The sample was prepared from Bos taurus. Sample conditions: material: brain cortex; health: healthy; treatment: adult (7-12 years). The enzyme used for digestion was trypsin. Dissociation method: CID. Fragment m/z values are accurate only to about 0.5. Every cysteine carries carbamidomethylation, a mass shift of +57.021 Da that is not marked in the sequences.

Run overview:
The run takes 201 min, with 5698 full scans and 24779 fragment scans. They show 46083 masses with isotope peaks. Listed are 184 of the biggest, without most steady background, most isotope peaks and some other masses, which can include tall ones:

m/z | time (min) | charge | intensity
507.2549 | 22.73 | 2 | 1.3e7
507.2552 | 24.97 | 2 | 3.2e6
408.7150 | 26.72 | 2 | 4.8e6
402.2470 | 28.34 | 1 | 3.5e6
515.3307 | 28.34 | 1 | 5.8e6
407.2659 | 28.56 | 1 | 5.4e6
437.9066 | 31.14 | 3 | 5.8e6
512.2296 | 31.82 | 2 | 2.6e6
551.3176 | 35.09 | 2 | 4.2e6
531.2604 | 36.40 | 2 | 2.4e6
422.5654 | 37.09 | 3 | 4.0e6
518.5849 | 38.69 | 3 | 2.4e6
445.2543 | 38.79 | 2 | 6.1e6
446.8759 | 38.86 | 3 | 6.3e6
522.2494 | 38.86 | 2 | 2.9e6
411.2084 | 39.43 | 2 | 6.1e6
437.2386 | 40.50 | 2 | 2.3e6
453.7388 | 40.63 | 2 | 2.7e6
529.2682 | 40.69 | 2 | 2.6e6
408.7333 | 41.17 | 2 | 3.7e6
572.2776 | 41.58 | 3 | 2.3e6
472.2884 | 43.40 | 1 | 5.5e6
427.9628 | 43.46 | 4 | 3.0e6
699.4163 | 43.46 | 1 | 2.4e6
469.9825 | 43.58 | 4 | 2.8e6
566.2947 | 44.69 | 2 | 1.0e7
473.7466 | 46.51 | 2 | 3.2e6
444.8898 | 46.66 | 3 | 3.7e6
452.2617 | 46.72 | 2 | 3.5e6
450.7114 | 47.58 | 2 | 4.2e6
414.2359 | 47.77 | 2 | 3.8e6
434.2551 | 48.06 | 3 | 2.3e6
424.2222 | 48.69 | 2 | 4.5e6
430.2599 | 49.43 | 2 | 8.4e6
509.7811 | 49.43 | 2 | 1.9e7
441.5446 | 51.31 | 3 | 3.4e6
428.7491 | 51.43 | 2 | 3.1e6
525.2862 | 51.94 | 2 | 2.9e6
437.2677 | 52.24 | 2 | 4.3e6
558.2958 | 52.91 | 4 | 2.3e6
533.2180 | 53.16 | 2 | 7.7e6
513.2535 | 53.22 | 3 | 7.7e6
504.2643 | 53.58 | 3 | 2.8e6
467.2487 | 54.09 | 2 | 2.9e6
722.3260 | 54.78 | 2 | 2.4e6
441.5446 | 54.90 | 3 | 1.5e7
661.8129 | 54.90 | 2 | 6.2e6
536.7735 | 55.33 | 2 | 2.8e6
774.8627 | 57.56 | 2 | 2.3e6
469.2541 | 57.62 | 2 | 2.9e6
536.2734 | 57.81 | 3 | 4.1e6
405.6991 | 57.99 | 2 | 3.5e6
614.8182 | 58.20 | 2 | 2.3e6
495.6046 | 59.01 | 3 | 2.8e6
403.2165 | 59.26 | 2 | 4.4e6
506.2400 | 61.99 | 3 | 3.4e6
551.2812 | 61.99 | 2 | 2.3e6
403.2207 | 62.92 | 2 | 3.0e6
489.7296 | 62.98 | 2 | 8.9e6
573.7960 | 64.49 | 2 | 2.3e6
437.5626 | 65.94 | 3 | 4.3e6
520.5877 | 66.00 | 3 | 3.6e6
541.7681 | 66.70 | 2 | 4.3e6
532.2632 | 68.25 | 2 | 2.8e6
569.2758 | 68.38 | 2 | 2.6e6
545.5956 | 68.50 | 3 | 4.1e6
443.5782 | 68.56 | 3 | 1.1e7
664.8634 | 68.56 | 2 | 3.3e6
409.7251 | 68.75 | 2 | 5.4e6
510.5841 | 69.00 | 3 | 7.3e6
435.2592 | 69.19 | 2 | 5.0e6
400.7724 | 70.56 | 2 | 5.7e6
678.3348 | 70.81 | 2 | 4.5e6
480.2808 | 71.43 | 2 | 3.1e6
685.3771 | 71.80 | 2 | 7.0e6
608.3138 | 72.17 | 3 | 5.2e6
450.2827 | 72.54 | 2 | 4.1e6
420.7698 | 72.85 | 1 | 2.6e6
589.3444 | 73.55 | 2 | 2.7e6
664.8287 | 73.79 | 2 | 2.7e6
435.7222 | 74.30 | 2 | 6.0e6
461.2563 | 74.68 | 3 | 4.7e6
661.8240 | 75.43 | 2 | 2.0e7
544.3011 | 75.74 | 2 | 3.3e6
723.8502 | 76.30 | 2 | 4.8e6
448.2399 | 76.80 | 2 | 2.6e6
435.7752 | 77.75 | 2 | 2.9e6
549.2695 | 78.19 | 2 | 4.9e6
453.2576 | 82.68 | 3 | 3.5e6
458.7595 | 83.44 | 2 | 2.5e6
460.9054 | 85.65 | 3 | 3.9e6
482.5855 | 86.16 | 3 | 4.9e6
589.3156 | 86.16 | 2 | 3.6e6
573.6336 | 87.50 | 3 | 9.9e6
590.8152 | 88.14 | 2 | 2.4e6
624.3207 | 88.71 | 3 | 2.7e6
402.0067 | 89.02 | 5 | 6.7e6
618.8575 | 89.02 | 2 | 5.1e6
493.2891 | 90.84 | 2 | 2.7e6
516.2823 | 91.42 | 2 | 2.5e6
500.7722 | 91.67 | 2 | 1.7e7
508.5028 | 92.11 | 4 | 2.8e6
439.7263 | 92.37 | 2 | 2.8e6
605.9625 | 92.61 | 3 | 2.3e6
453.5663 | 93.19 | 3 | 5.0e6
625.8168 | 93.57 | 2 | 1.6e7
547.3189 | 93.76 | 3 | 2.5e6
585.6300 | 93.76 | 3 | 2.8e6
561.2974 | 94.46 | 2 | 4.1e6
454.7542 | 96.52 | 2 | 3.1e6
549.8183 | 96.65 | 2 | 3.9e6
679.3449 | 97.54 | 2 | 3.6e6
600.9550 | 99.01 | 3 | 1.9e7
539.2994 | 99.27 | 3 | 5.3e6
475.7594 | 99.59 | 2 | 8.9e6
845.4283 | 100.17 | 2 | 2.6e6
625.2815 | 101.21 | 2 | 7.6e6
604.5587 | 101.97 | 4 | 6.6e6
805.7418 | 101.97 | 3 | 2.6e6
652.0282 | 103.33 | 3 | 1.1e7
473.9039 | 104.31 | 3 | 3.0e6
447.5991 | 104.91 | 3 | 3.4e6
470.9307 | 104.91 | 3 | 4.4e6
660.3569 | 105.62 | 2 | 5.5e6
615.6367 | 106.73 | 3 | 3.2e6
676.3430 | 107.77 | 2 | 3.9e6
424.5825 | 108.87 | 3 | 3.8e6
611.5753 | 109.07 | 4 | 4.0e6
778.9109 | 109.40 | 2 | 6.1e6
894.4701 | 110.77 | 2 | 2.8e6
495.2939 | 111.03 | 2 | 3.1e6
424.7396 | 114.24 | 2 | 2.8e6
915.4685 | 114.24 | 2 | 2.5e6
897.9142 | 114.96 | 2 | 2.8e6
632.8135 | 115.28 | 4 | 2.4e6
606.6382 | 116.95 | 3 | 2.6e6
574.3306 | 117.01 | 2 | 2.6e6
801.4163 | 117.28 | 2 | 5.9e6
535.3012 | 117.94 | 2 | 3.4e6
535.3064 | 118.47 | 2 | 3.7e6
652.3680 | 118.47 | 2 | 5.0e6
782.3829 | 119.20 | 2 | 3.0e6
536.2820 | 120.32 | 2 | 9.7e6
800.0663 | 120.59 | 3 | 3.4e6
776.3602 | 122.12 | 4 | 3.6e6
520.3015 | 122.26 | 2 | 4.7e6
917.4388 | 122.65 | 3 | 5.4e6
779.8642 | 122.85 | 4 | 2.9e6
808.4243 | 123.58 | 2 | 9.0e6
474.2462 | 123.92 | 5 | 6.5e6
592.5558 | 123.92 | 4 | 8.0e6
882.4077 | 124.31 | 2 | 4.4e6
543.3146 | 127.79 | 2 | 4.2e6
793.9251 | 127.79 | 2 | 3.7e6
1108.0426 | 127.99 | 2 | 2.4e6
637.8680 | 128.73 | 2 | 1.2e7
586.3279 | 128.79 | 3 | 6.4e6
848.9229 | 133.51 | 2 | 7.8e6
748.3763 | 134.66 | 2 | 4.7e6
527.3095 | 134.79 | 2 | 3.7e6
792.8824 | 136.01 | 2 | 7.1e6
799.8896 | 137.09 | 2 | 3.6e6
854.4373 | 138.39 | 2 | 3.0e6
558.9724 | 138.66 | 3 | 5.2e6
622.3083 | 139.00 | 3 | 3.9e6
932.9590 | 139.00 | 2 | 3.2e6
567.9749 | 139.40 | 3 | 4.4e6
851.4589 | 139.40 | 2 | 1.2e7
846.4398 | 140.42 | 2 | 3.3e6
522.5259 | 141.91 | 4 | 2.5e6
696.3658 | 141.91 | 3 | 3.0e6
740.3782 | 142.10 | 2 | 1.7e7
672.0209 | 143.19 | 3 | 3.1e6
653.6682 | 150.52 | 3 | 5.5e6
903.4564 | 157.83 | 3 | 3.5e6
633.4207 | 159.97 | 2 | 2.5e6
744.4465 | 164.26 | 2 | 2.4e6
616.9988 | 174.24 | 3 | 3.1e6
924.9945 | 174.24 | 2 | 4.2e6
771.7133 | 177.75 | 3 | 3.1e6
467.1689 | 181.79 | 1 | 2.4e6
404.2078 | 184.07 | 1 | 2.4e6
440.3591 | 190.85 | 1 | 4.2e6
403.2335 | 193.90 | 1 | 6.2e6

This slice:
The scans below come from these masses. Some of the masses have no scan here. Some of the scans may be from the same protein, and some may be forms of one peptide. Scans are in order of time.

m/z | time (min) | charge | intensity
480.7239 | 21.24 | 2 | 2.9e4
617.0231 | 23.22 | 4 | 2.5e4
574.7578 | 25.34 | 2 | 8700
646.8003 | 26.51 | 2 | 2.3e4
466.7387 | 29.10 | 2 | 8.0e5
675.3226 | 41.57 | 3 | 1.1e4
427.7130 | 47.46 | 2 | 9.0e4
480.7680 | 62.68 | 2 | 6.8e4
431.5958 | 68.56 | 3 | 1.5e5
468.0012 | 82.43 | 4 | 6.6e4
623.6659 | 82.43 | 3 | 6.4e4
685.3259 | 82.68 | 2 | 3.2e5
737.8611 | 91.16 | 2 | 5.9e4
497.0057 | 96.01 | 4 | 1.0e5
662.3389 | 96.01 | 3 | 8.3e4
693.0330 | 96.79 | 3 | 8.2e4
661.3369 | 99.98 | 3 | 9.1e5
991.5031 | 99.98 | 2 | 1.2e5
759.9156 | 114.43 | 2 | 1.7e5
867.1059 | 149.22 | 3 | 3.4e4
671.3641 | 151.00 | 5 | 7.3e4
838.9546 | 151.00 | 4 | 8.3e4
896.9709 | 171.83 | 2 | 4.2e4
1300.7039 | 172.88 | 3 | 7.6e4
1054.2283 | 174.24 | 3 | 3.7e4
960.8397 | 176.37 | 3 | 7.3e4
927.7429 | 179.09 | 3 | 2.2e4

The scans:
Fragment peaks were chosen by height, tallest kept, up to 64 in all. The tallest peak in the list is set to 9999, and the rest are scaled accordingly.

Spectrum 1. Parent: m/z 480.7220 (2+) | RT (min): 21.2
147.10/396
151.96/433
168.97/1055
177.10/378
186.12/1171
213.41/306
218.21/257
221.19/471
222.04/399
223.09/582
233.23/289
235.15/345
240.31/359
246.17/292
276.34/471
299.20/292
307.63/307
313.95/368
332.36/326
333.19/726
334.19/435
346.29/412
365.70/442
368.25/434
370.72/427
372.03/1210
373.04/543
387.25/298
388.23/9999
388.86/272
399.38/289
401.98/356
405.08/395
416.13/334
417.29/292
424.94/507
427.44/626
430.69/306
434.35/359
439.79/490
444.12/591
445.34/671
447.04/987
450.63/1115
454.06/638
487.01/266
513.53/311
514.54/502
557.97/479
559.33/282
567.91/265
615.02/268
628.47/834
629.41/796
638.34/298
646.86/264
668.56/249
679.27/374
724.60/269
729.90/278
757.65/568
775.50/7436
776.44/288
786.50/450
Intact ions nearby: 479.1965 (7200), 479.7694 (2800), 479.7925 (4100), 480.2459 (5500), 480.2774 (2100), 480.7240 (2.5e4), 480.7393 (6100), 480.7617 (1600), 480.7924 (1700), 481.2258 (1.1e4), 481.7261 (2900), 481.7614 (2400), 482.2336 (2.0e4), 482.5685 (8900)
Candidates:
- GQPSEGETR	0.75
Fragment assignments: 276.34 (y2 +TR) | 775.50 (y7) | 388.23 (y7(2+)) | 186.12 (b2 +GQ) | 786.50 (b8) | 445.34 (y4-NH3) | 168.97 (b2-NH3) | 776.44 (y7+i)

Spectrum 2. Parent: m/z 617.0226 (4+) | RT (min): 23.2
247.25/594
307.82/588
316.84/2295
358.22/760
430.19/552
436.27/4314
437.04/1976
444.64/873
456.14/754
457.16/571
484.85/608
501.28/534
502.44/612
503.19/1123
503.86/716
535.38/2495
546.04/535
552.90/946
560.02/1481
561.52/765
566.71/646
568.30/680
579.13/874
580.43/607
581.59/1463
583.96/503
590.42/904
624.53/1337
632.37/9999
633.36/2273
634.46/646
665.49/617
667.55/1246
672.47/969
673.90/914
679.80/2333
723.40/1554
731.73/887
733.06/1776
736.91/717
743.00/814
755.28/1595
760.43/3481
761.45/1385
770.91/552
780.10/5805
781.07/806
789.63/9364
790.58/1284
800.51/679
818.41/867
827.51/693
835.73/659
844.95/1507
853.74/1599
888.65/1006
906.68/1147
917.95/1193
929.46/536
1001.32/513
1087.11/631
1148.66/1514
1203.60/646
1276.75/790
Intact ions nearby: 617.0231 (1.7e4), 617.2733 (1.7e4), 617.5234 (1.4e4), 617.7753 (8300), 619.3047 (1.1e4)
Candidates:
- KGEDGSGEKSEDQDDQKPGSSER	0.99
Fragment assignments: 535.38 (y5) | 632.37 (y6 +P) | 502.44 (y9(2+) +DQK) | 560.02 (y10(2+) +D) | 780.10 (y22(3+)) | 430.19 (b4) | 552.90 (b11(2+)) | 731.73 (b14(2+) +DQD) | 672.47 (y12-H2O(2+)) | 736.91 (y13-H2O(2+)) | 665.49 (b13-H2O(2+)) | 760.43 (y7 or b8) | 789.63 (y14(2+) or b15(2+)) | 853.74 (y15(2+) or b16(2+)) | 888.65 (y8 or b9) | 633.36 (y6+i)

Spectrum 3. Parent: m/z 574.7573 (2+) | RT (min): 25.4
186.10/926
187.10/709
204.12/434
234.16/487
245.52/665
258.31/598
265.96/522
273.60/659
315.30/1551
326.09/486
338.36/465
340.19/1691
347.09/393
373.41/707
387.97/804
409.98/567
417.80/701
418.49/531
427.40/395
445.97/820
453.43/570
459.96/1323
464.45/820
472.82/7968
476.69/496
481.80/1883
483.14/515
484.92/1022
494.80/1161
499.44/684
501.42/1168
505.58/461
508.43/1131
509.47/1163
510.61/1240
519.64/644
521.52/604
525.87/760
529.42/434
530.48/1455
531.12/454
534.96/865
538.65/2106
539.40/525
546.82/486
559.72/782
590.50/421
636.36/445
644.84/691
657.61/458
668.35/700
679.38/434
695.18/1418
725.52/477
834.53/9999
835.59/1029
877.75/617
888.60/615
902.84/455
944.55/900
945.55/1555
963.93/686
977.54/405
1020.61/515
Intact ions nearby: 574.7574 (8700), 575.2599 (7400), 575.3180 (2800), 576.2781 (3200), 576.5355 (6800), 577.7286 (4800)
Candidates:
- SVQPTGDDDSK	0.99
Fragment assignments: 234.16 (y2 +SK) | 464.45 (y4 +DD) | 636.36 (y6 +GD) | 834.53 (y8 +PT) | 481.80 (y9(2+) +Q) | 315.30 (b3 +SVQ) | 944.55 (y9-H2O) | 945.55 (y9-NH3) | 472.82 (y9-H2O(2+)) | 668.35 (b7-NH3) | 835.59 (y8+i)

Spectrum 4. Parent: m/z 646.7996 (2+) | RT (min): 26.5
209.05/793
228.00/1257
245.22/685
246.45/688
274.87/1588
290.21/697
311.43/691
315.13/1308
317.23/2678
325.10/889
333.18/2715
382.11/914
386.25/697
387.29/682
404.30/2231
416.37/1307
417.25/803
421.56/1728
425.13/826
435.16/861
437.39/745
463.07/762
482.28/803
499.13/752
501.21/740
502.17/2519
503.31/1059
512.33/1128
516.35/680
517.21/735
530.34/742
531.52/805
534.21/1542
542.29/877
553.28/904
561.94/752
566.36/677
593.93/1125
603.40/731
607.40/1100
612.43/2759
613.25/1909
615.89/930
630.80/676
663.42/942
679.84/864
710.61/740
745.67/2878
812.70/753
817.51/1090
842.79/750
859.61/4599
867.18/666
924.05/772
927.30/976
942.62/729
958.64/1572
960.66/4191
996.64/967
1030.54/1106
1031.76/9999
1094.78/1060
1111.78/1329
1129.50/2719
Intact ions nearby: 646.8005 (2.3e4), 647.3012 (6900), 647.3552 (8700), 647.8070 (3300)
Candidates:
- CTATNDQGQAVK	0.99
Fragment assignments: 246.45 (y2 +VK) | 317.23 (y3 +A) | 745.67 (y7) | 859.61 (y8 +N) | 960.66 (y9 +T) | 1031.76 (y10 +A) | 516.35 (y10(2+)) | 333.18 (b3 +CTA) | 663.42 (b6 +TND) | 942.62 (y9-H2O) | 245.22 (b2-NH3) | 315.13 (b3-H2O) | 416.37 (b4-H2O) | 530.34 (b5-H2O) | 531.52 (b5-NH3) | 958.64 (b9-H2O) | 1030.54 (b10-NH3) | 1129.50 (b11-NH3)

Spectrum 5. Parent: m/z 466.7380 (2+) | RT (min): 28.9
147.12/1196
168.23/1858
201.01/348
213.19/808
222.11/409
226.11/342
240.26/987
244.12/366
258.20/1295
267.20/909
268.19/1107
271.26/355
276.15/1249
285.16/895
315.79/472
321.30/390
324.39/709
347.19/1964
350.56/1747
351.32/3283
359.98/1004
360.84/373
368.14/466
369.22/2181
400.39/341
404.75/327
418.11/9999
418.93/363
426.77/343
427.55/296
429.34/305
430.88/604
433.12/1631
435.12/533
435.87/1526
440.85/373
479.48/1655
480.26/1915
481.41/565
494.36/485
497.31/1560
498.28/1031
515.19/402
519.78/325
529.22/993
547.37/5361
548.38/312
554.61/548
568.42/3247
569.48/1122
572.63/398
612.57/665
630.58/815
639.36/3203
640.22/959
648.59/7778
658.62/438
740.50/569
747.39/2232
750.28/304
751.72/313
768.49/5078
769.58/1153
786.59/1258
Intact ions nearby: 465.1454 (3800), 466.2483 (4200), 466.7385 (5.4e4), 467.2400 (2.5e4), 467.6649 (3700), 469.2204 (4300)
Candidates:
- QGVTEAAEK	0.99
Fragment assignments: 147.12 (y1 +K) | 276.15 (y2 +E) | 347.19 (y3 +A) | 418.11 (y4 +A) | 547.37 (y5 +E) | 648.59 (y6 +T) | 747.39 (y7 +V) | 285.16 (b3 +QGV) | 515.19 (b5 +TE) | 258.20 (y2-H2O) | 529.22 (y5-H2O) | 168.23 (b2-H2O) | 267.20 (b3-H2O) | 268.19 (b3-NH3) | 368.14 (b4-H2O) | 369.22 (b4-NH3) | 497.31 (b5-H2O) | 568.42 (b6-H2O) | 639.36 (b7-H2O) | 768.49 (b8-H2O) | 418.93 (y4+i) | 548.38 (y5+i) | 569.48 (b6-H2O+i) | 640.22 (b7-H2O+i) | 769.58 (b8-H2O+i)

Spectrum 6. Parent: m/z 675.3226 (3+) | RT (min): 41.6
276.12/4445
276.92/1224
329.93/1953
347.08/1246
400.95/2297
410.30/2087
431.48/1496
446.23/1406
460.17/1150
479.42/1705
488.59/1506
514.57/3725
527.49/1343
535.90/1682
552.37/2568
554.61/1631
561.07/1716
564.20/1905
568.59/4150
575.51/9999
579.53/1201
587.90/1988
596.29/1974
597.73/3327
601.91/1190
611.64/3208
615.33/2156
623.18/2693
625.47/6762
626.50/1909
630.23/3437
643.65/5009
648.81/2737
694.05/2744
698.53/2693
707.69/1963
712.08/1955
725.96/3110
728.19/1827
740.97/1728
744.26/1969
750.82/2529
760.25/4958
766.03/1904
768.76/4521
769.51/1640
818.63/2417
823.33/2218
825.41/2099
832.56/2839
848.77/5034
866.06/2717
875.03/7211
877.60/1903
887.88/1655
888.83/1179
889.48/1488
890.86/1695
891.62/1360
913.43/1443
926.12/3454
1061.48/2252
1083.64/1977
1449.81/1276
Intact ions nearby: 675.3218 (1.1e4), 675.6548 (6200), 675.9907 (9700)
Candidates:
- LSQSAHHGASSEGSLSPDTR	0.90
Fragment assignments: 276.12 (y2 +TR) | 488.59 (y4 +PD) | 575.51 (y5 +S) | 832.56 (y8 +GSL) | 568.59 (y11(2+) +SSE) | 848.77 (y17(2+)) | 818.63 (b8) | 889.48 (b9 +A) | 625.47 (b13(2+)) | 1449.81 (b15 +SL) | 875.03 (b18(2+) +SPD) | 587.90 (b12-H2O(2+)) | 760.25 (b16-H2O(2+)) | 866.06 (b18-H2O(2+))

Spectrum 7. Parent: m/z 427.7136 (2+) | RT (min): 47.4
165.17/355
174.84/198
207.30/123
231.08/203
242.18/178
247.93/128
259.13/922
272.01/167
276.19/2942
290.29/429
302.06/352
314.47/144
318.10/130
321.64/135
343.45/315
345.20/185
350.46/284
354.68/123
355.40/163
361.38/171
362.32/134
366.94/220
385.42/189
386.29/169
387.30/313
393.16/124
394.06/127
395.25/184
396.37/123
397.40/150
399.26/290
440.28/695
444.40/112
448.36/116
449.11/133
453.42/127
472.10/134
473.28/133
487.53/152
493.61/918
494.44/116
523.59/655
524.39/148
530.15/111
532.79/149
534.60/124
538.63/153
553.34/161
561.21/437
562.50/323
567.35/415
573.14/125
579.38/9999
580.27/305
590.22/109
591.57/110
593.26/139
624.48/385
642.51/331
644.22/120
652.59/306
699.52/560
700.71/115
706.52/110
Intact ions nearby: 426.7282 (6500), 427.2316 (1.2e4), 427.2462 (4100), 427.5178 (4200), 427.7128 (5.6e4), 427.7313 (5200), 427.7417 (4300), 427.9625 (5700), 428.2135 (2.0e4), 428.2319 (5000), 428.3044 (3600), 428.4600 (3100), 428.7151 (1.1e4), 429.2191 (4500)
Candidates:
- M(+15.99)QFVGTR	0.75
Fragment assignments: 579.38 (y5) | 290.29 (y5(2+)) | 259.13 (b2-NH3) | 276.19 (b2 or y2) | 580.27 (y5+i)

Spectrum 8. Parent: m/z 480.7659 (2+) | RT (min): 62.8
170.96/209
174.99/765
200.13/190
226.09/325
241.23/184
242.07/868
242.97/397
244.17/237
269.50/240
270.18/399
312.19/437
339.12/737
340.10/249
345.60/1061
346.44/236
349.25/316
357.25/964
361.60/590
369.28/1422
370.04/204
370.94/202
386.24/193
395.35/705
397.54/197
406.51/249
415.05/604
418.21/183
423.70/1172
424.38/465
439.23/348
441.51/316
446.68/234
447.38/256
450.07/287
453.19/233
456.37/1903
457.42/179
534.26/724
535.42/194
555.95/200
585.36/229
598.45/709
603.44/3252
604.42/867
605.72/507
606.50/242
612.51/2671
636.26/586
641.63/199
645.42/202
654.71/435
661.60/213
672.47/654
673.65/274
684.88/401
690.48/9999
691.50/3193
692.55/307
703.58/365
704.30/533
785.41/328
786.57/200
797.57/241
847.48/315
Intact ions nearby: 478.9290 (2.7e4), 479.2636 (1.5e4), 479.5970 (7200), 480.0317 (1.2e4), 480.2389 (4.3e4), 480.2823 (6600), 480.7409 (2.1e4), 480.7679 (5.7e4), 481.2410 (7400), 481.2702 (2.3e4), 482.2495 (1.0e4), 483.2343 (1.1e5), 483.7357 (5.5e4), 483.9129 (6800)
Candidates:
- RLSSAPSSR	0.60
Fragment assignments: 349.25 (y3 +SSR) | 270.18 (b2 +RL) | 357.25 (b3 +S) | 612.51 (b6 +SAP) | 242.07 (a2)

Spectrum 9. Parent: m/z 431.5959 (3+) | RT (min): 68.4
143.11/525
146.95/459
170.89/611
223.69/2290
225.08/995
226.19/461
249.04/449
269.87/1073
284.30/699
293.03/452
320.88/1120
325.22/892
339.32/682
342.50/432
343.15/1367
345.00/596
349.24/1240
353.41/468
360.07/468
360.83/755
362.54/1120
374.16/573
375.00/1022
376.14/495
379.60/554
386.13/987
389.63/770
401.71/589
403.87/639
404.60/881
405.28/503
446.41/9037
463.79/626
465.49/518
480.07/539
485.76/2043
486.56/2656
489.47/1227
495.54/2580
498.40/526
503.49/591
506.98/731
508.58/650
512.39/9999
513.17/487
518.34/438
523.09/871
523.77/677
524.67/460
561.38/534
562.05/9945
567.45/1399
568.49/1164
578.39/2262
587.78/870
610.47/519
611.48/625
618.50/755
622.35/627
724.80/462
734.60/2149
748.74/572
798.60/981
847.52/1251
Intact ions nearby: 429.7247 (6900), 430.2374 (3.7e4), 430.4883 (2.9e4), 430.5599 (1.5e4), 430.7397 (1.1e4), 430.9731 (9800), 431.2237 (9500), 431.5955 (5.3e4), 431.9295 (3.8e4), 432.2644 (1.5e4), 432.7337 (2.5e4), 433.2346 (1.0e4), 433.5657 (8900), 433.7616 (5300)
Candidates:
- AVVPKPAALPSSR	0.99
Fragment assignments: 349.24 (y3 +SSR) | 446.41 (y4 +P) | 223.69 (y4(2+)) | 798.60 (y8) | 512.39 (y10(2+) +PK) | 562.05 (y11(2+) +V) | 611.48 (y12(2+) +V) | 495.54 (b5) | 734.60 (b8 +PAA) | 847.52 (b9 +L)

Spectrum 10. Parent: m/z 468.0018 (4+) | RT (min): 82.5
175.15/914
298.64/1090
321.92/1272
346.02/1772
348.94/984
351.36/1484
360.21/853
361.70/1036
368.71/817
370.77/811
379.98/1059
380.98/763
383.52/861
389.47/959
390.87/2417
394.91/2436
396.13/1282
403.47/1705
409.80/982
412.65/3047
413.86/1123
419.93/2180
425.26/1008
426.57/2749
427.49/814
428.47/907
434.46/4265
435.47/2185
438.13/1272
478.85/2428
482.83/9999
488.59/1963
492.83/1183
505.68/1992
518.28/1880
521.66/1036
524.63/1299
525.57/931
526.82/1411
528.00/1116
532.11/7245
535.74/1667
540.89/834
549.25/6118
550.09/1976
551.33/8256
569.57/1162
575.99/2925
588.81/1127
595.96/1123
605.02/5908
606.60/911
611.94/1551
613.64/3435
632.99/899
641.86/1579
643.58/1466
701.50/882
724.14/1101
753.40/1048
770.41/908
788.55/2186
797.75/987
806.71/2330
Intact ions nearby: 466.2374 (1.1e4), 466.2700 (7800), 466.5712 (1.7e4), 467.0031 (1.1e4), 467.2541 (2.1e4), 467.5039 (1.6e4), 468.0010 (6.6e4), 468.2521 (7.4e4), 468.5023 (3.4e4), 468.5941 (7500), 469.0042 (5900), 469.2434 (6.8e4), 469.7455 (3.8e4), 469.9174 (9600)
Candidates:
- LKDHM(+15.99)LIPVSNSELEK	0.99
Fragment assignments: 518.28 (y4) | 605.02 (y5 +S) | 434.46 (b7(2+)) | 482.83 (b8(2+) +P) | 575.99 (b10(2+) +VS) | 632.99 (b11(2+) +N) | 797.75 (b14(2+) +SEL) | 532.11 (b14(3+) or b9(2+))

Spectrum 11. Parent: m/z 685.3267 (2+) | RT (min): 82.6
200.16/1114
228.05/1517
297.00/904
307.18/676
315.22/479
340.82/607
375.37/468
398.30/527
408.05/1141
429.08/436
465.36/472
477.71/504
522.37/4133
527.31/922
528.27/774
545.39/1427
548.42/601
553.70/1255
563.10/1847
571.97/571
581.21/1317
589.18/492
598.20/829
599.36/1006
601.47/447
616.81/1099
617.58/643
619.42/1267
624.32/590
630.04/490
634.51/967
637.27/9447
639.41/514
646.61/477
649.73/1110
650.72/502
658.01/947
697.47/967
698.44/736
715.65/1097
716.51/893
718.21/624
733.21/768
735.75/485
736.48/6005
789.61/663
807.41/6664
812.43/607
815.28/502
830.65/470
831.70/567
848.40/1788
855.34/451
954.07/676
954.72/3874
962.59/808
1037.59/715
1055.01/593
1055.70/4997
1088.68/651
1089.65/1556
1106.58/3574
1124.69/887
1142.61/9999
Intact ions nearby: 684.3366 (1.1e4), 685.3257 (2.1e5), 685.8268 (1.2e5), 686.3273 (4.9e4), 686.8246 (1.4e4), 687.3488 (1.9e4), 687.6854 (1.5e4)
Candidates:
- NLSTFAVDGGTCK	0.99
Fragment assignments: 307.18 (y2 +CK) | 408.05 (y3 +T) | 465.36 (y4 +G) | 522.37 (y5 +G) | 637.27 (y6 +D) | 736.48 (y7 +V) | 807.41 (y8 +A) | 954.72 (y9 +F) | 1055.70 (y10 +T) | 1142.61 (y11 +S) | 571.97 (y11(2+)) | 228.05 (b2 +NL) | 315.22 (b3 +S) | 634.51 (b6 +TFA) | 848.40 (b8 +VD) | 962.59 (b10 +GG) | 1037.59 (y10-H2O) | 1124.69 (y11-H2O) | 398.30 (b4-H2O) | 545.39 (b5-H2O) | 200.16 (a2) | 563.10 (b5 or y11-H2O(2+)) | 619.42 (y12-H2O(2+) or y6-H2O)

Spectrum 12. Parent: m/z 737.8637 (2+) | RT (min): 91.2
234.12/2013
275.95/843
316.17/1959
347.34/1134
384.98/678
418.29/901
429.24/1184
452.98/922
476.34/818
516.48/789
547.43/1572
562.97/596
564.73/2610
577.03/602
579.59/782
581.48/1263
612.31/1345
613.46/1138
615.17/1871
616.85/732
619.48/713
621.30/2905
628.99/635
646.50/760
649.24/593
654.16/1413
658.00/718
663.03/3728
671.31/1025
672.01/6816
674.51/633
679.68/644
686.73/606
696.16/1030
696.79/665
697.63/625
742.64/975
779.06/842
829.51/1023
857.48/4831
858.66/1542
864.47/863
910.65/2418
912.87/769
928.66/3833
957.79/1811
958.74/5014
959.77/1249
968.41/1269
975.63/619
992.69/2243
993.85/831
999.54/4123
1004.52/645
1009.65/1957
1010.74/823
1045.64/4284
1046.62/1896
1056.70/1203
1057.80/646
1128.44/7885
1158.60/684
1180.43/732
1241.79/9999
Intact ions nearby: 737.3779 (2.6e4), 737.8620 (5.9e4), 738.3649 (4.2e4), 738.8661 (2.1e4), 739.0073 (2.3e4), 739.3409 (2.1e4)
Candidates:
- SLDLSTDPNLAAEK via the M+1 peak	0.75
- SLDLSTDPN(+0.98)LAAEK	0.10
Deamidation and a 13C precursor both add about 1 Da.
Fragment assignments, taking the likeliest candidate: 347.34 (y3 +AEK) | 418.29 (y4 +A) | 742.64 (y7 +PNL) | 857.48 (y8 +D) | 958.74 (y9 +T) | 1045.64 (y10 +S) | 1158.60 (y11 +L) | 316.17 (b3 +SLD) | 429.24 (b4 +L) | 516.48 (b5 +S) | 829.51 (b8 +TDP) | 1056.70 (b10 +NL) | 858.66 (y8+i) | 959.77 (y9+i) | 1046.62 (y10+i) | 1057.80 (b10+i)

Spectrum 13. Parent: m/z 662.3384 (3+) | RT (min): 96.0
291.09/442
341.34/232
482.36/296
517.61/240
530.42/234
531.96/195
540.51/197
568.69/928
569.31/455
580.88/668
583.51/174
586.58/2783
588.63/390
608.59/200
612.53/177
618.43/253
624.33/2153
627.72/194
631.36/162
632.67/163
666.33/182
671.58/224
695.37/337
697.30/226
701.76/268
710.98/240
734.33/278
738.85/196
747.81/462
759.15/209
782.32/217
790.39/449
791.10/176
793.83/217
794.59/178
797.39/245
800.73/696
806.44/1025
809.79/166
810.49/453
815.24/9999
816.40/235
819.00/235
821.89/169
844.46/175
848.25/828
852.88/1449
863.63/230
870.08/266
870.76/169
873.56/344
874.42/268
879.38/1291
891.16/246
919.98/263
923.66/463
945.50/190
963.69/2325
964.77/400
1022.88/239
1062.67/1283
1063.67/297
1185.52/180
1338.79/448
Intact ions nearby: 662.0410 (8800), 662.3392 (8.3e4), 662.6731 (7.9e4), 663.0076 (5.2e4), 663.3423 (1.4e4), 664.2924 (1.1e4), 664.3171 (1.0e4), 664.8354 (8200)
Candidates:
- DIKPENLLVYEHQDGSK	0.99
Fragment assignments: 671.58 (y6) | 963.69 (y8 +YE) | 482.36 (y8(2+)) | 1062.67 (y9 +V) | 588.63 (y10(2+) +L) | 815.24 (y14(2+)) | 879.38 (y15(2+) +K) | 586.58 (y15(3+)) | 624.33 (y16(3+) +I) | 697.30 (b6) | 810.49 (b7 +L) | 923.66 (b8 +L) | 1022.88 (b9 +V) | 848.25 (b14(2+)) | 964.77 (y8+i) | 1063.67 (y9+i)

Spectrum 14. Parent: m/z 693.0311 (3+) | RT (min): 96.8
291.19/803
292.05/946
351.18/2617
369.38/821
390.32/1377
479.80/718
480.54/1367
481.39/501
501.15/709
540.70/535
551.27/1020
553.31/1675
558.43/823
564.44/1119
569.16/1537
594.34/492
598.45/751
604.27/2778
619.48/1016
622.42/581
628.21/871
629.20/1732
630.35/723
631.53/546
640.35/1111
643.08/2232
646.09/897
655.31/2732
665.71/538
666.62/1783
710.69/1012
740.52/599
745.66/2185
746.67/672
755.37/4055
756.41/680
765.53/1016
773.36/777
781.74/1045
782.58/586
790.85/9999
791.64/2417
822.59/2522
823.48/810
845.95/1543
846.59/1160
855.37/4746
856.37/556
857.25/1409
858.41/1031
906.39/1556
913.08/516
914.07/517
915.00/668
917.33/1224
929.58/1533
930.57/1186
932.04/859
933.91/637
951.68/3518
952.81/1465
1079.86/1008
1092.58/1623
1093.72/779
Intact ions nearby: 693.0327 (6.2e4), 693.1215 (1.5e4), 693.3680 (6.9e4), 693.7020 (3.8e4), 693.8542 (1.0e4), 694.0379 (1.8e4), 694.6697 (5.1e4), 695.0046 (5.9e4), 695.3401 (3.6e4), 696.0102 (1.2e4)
Candidates:
- (-17.03)-QGVTEAAEKTKEGVLYVGSK	0.99
Fragment assignments: 291.19 (y3 +GSK) | 390.32 (y4 +V) | 553.31 (y5 +Y) | 666.62 (y6 +L) | 765.53 (y7 +V) | 822.59 (y8 +G) | 951.68 (y9 +E) | 1079.86 (y10 +K) | 540.70 (y10(2+)) | 655.31 (y12(2+) +KT) | 755.37 (y14(2+) +AE) | 790.85 (y15(2+) +A) | 855.37 (y16(2+) +E) | 604.27 (y17(3+) +T) | 369.38 (b4) | 569.16 (b6 +EA) | 640.35 (b7 +A) | 351.18 (b4-H2O) | 551.27 (b6-H2O) | 622.42 (b7-H2O) | 619.48 (b12-H2O(2+)) | 823.48 (y8+i) | 952.81 (y9+i)

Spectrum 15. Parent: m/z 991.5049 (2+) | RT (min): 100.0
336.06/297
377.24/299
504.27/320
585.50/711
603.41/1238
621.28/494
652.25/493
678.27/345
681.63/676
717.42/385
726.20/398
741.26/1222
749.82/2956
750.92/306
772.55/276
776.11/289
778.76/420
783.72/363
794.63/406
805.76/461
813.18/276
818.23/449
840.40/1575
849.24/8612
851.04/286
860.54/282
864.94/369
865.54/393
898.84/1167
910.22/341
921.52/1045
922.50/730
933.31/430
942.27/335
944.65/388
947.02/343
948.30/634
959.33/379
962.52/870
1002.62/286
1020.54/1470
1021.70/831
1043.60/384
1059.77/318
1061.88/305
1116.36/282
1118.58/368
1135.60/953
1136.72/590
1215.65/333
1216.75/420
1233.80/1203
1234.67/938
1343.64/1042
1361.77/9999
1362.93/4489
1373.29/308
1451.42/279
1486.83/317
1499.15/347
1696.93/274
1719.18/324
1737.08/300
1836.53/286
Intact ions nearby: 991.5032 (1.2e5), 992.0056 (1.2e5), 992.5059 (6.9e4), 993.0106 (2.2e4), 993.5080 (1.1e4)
Candidates:
- VSVPTHPEDVGDASLTMVK	0.99
Fragment assignments: 377.24 (y3 +MVK) | 678.27 (y6 +SLT) | 921.52 (y9 +GDA) | 1020.54 (y10 +V) | 1135.60 (y11 +D) | 1361.77 (y13 +PE) | 681.63 (y13(2+)) | 1696.93 (y16 +PTH) | 849.24 (y16(2+)) | 898.84 (y17(2+) +V) | 942.27 (y18(2+) +S) | 621.28 (b6) | 962.52 (b9 +PED) | 1233.80 (b12 +VGD) | 1002.62 (y10-H2O) | 1343.64 (y13-H2O) | 603.41 (b6-H2O) | 944.65 (b9-H2O) | 1043.60 (b10-H2O) | 1215.65 (b12-H2O) | 1486.83 (b15-H2O) | 749.82 (y14(2+) or y7) | 840.40 (y16-H2O(2+) or y16-NH3(2+)) | 922.50 (y9+i) | 1021.70 (y10+i) | 1136.72 (y11+i) | 1234.67 (b12+i) | 1362.93 (y13+i)

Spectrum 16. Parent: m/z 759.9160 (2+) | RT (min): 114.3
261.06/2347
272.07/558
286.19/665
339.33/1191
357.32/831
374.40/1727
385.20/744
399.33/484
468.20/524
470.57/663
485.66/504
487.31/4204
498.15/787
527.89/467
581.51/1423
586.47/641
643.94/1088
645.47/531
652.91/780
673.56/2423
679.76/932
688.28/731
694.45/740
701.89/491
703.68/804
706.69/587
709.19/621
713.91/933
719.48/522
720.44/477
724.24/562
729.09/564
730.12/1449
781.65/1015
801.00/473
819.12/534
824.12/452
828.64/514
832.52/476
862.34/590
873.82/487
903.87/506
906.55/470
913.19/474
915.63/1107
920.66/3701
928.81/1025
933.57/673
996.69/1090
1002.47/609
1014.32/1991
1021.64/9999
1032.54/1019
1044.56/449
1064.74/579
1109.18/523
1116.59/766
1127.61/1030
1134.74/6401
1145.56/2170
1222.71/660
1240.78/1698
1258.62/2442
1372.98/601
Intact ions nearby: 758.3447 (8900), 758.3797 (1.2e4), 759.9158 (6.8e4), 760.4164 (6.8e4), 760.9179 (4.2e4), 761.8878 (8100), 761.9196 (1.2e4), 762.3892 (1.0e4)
Candidates:
- VDGLLTCSSVLINK	0.99
Fragment assignments: 261.06 (y2 +NK) | 374.40 (y3 +I) | 487.31 (y4 +L) | 586.47 (y5 +V) | 673.56 (y6 +S) | 920.66 (y8 +CS) | 1021.64 (y9 +T) | 1134.74 (y10 +L) | 652.91 (y12(2+) +GL) | 272.07 (b3 +VDG) | 385.20 (b4 +L) | 933.57 (b9) | 1032.54 (b10 +V) | 1145.56 (b11 +L) | 1258.62 (b12 +I) | 1116.59 (y10-H2O) | 643.94 (y12-H2O(2+)) | 581.51 (b6-H2O) | 828.64 (b8-H2O) | 915.63 (b9-H2O) | 1127.61 (b11-H2O) | 1240.78 (b12-H2O) | 357.32 (a4 or y3-NH3)

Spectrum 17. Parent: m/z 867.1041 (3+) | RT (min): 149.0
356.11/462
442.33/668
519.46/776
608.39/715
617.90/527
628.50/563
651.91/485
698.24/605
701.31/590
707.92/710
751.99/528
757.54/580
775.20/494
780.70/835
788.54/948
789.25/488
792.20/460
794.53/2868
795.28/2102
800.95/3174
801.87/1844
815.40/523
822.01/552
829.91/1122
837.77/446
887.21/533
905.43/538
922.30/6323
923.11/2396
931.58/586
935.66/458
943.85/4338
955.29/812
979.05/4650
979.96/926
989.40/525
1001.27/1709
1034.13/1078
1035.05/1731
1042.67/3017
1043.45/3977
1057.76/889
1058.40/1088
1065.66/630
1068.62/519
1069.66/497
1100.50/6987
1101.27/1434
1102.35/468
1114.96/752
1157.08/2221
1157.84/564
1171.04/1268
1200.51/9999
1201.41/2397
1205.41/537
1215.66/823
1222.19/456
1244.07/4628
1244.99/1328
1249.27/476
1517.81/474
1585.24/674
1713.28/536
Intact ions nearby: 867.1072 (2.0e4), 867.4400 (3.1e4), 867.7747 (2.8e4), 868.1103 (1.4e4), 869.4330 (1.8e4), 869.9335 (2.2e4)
Candidates:
- ISSLDQLLEGESYVCGSIEPFKK	0.90
Fragment assignments: 519.46 (y4) | 905.43 (y8) | 1065.66 (y9 +C) | 707.92 (y12(2+) +SYV) | 800.95 (y14(2+) +GE) | 922.30 (y16(2+) +LE) | 1042.67 (y18(2+) +QL) | 1100.50 (y19(2+) +D) | 1200.51 (y21(2+) +SL) | 1244.07 (y22(2+) +S) | 829.91 (y22(3+)) | 757.54 (b7) | 794.53 (y21-H2O(3+)) | 1517.81 (b14-NH3)

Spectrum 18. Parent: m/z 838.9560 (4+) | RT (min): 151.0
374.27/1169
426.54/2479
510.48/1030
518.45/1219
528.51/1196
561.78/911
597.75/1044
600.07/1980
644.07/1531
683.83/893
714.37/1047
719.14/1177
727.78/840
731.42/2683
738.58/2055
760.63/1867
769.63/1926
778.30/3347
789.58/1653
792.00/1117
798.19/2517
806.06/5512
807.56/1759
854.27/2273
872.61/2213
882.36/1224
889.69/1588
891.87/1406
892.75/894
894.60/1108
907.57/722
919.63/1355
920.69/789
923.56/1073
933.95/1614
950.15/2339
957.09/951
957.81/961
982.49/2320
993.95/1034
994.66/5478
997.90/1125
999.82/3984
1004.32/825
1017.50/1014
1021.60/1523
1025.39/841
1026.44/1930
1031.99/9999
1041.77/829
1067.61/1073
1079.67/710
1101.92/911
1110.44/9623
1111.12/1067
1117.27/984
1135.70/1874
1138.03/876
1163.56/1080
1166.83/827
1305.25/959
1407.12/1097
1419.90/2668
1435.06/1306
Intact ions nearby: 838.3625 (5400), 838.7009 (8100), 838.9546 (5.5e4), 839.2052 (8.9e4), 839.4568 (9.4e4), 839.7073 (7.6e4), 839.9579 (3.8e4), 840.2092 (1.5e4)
Candidates:
- LKDHMLIPVSNSELEKVDGLLTCSSVLINK	0.99
Fragment assignments: 374.27 (y3 +INK) | 760.63 (y7) | 1021.60 (y9 +TC) | 1419.90 (y13) | 999.82 (y27(3+)) | 738.58 (b6) | 426.54 (b7(2+) +I) | 789.58 (b14(2+)) | 854.27 (b15(2+) +E) | 1025.39 (b18(2+) +KVD) | 1166.83 (b21(2+) +GLL) | 778.30 (b21(3+)) | 923.56 (b25(3+)) | 1031.99 (b28(3+) +VLI) | 1110.44 (y20(2+) or b20(2+))

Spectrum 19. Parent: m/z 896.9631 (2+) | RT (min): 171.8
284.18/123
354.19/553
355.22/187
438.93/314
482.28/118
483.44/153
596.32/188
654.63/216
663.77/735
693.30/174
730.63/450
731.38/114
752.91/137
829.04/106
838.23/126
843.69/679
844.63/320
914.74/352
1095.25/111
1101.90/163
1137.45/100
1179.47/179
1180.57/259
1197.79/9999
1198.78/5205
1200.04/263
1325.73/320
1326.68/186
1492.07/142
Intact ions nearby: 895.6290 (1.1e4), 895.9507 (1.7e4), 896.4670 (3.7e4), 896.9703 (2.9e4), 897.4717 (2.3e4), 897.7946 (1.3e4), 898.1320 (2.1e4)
Candidates: not identified

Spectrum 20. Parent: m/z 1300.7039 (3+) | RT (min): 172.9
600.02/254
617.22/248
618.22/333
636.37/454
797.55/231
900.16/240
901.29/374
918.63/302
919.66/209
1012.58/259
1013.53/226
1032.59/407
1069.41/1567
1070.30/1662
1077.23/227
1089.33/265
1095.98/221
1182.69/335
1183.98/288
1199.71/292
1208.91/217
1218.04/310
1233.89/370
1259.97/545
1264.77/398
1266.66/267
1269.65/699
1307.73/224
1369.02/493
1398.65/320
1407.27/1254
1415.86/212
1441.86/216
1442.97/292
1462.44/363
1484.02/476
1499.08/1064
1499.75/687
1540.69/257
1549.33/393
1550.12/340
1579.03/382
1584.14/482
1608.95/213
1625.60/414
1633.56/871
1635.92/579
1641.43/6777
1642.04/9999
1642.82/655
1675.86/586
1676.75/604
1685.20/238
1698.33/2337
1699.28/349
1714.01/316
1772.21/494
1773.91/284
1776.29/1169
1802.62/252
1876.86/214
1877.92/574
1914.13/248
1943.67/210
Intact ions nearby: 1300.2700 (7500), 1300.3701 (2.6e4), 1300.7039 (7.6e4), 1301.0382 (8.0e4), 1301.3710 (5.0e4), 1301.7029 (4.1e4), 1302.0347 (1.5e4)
Candidates:
- NSFGVIPSTPLAIHTPLMPN(+0.98)QSIDVSLPLNTLGPVMK	0.45
- NSFGVIPSTPLAIHTPLMPNQ(+0.98)SIDVSLPLNTLGPVMK	0.25
- NSFGVIPSTPLAIHTPLMPNQSIDVSLPLNTLGPVMK via the M+1 peak	0.15
Fragment assignments, taking the likeliest candidate: 1182.69 (y11) | 1369.02 (y13 +VS) | 1484.02 (y14 +D) | 1012.58 (y19(2+)) | 1499.08 (y28(2+)) | 1642.04 (y31(2+) +PST) | 1698.33 (y32(2+) +I) | 1776.29 (y34(2+) +GV) | 1266.66 (b24(2+)) | 1714.01 (b33(2+)) | 1407.27 (b27-H2O(2+)) | 1069.41 (y10 or y20-H2O(2+))

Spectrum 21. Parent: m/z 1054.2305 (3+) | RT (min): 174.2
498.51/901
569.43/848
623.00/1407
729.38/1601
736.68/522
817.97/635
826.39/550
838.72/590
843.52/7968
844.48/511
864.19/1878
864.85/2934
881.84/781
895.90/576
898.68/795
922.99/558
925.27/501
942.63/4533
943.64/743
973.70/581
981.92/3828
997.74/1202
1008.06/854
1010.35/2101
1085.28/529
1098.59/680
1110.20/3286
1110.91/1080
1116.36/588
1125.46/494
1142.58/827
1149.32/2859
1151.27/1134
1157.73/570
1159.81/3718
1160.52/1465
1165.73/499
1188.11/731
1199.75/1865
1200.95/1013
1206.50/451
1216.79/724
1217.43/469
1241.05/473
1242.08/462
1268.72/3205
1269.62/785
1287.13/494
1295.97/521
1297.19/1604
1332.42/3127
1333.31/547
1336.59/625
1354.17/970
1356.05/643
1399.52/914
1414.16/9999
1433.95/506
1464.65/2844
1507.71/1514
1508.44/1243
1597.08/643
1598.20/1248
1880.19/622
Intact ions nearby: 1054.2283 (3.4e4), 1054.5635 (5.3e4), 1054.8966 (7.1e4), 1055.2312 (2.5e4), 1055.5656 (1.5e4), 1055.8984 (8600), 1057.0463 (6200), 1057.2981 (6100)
Candidates:
- KIPDPEAIPPNILSYLVTGISVNCAYTSK	0.99
Fragment assignments: 498.51 (y4) | 569.43 (y5 +A) | 729.38 (y6 +C) | 843.52 (y7 +N) | 942.63 (y8 +V) | 1142.58 (y10 +IS) | 1199.75 (y11 +G) | 838.72 (y15(2+)) | 1149.32 (y21(2+)) | 1354.17 (y25(2+)) | 864.85 (b8) | 981.92 (b18(2+)) | 1010.35 (b19(2+) +G) | 1110.20 (b21(2+) +IS) | 1159.81 (b22(2+) +V) | 1216.79 (b23(2+) +N) | 1332.42 (b25(2+) +CA) | 1414.16 (b26(2+) +Y) | 1464.65 (b27(2+) +T) | 826.39 (y7-NH3) | 1268.72 (b12-NH3) | 1507.71 (b28(2+) or y28-H2O(2+)) | 844.48 (y7+i) | 1200.95 (y11+i) | 1269.62 (b12-NH3+i)

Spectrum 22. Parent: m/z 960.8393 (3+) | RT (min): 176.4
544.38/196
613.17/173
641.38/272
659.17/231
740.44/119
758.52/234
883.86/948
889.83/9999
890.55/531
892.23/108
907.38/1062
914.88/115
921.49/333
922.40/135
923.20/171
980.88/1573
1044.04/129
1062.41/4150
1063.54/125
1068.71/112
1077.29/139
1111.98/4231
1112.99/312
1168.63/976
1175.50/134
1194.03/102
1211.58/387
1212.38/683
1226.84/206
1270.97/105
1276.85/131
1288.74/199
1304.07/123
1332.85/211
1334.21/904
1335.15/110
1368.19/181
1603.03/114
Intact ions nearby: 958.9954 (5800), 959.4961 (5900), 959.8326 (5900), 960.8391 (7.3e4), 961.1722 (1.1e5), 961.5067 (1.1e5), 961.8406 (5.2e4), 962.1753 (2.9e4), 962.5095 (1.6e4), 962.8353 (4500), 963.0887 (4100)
Candidates:
- DVPFSIVYFPLFANLNELGRPASGEK	0.90
Fragment assignments: 907.38 (y17(2+)) | 980.88 (y18(2+) +F) | 1062.41 (y19(2+) +Y) | 1111.98 (y20(2+) +V) | 1211.58 (y22(2+) +SI) | 889.83 (y24(3+) +PF) | 659.17 (b6) | 758.52 (b7 +V) | 921.49 (b8 +Y) | 641.38 (b6-H2O) | 883.86 (y24-H2O(3+) or y24-NH3(3+)) | 922.40 (b8+i)

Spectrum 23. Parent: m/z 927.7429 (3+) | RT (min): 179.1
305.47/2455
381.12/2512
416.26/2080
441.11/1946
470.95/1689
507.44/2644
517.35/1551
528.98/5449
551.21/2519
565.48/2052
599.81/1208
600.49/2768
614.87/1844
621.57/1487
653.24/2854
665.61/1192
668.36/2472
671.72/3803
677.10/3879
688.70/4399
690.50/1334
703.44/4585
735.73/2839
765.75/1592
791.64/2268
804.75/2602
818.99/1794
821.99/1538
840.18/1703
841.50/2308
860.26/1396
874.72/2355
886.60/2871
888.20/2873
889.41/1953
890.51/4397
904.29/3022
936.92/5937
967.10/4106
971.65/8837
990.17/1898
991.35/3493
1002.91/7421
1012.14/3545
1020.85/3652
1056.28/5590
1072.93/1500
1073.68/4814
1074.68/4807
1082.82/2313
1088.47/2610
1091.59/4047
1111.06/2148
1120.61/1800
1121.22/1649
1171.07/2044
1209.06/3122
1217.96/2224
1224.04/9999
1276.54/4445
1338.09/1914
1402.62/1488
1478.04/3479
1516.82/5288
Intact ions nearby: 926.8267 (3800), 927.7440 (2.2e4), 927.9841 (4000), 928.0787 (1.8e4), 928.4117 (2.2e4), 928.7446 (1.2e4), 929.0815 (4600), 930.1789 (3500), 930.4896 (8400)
Candidates:
- (+42.01)-MELLAAAFNAACAVDHDSSTSESDAR	0.90
Fragment assignments: 703.44 (y13(2+)) | 818.99 (y15(2+) +CA) | 1020.85 (y19(2+)) | 1056.28 (y20(2+) +A) | 1091.59 (y21(2+) +A) | 416.26 (b3 +(+42.01)-MEL) | 600.49 (b5 +LA) | 688.70 (b13(2+)) | 1082.82 (y21-H2O(2+))

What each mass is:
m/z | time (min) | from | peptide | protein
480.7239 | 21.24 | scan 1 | GQPSEGETR (uncertain) | GATD3, if the peptide is right
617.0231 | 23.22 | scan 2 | KGEDGSGEKSEDQDDQKPGSSER | SAFB
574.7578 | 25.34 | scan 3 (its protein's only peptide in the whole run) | SVQPTGDDDSK | PDE1B (rests on one peptide)
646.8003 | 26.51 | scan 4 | CTATNDQGQAVK | ICAM5
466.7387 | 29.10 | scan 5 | QGVTEAAEK | SNCB (or a close relative)
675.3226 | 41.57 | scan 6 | LSQSAHHGASSEGSLSPDTR | WASF3
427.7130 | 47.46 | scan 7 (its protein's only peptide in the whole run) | M(+15.99)QFVGTR (uncertain) | OSMR, if the peptide is right (rests on one peptide)
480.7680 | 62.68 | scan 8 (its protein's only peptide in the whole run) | RLSSAPSSR (uncertain) | ZMAT5, if the peptide is right (rests on one peptide)
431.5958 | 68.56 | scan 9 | AVVPKPAALPSSR | NDUFS7
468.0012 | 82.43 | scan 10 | LKDHM(+15.99)LIPVSNSELEK | DDAH1
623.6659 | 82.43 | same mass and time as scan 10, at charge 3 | LKDHM(+15.99)LIPVSNSELEK | DDAH1
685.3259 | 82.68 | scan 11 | NLSTFAVDGGTCK | GATD3
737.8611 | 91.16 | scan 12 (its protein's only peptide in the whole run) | SLDLSTDPNLAAEK via the M+1 peak (uncertain) | AGT (rests on one peptide)
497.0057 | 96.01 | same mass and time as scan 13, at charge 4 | DIKPENLLVYEHQDGSK | DCLK1
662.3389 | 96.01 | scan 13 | DIKPENLLVYEHQDGSK | DCLK1
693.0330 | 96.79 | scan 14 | (-17.03)-QGVTEAAEKTKEGVLYVGSK | SNCB
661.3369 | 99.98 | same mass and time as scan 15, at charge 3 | VSVPTHPEDVGDASLTMVK | VCAN
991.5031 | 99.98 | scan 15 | VSVPTHPEDVGDASLTMVK | VCAN
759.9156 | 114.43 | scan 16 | VDGLLTCSSVLINK | DDAH1
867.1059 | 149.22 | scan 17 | ISSLDQLLEGESYVCGSIEPFKK | DCLK1
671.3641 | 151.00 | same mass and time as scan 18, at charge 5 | LKDHMLIPVSNSELEKVDGLLTCSSVLINK | DDAH1
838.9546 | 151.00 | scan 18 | LKDHMLIPVSNSELEKVDGLLTCSSVLINK | DDAH1
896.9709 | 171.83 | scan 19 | no label | -
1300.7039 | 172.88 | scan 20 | NSFGVIPSTPLAIHTPLMPN(+0.98)QSIDVSLPLNTLGPVMK (modification uncertain) | AP2B1
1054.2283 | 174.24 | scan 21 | KIPDPEAIPPNILSYLVTGISVNCAYTSK | ATP2B1
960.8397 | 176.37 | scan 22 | DVPFSIVYFPLFANLNELGRPASGEK | SLC25A22
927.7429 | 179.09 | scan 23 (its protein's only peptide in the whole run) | (+42.01)-MELLAAAFNAACAVDHDSSTSESDAR | NGEF (rests on one peptide)

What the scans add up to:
- Scans 5 and 14: 2 peptides of Beta-synuclein (SNCB, P33567). These scans cover residues 24-43 of its 134 residues. 1 of the peptides could also come from a close relative.
- Scans 10, 16 and 18: 3 peptides of N(G),N(G)-dimethylarginine dimethylaminohydrolase 1 (DDAH1, P56965). These scans cover residues 252-281 of its 285 residues.
- Scans 13 and 17: 2 peptides of non-specific serine/threonine protein kinase (DCLK1, A0ABI0NV47). These scans cover residues 117-139 and 512-528 of its 741 residues.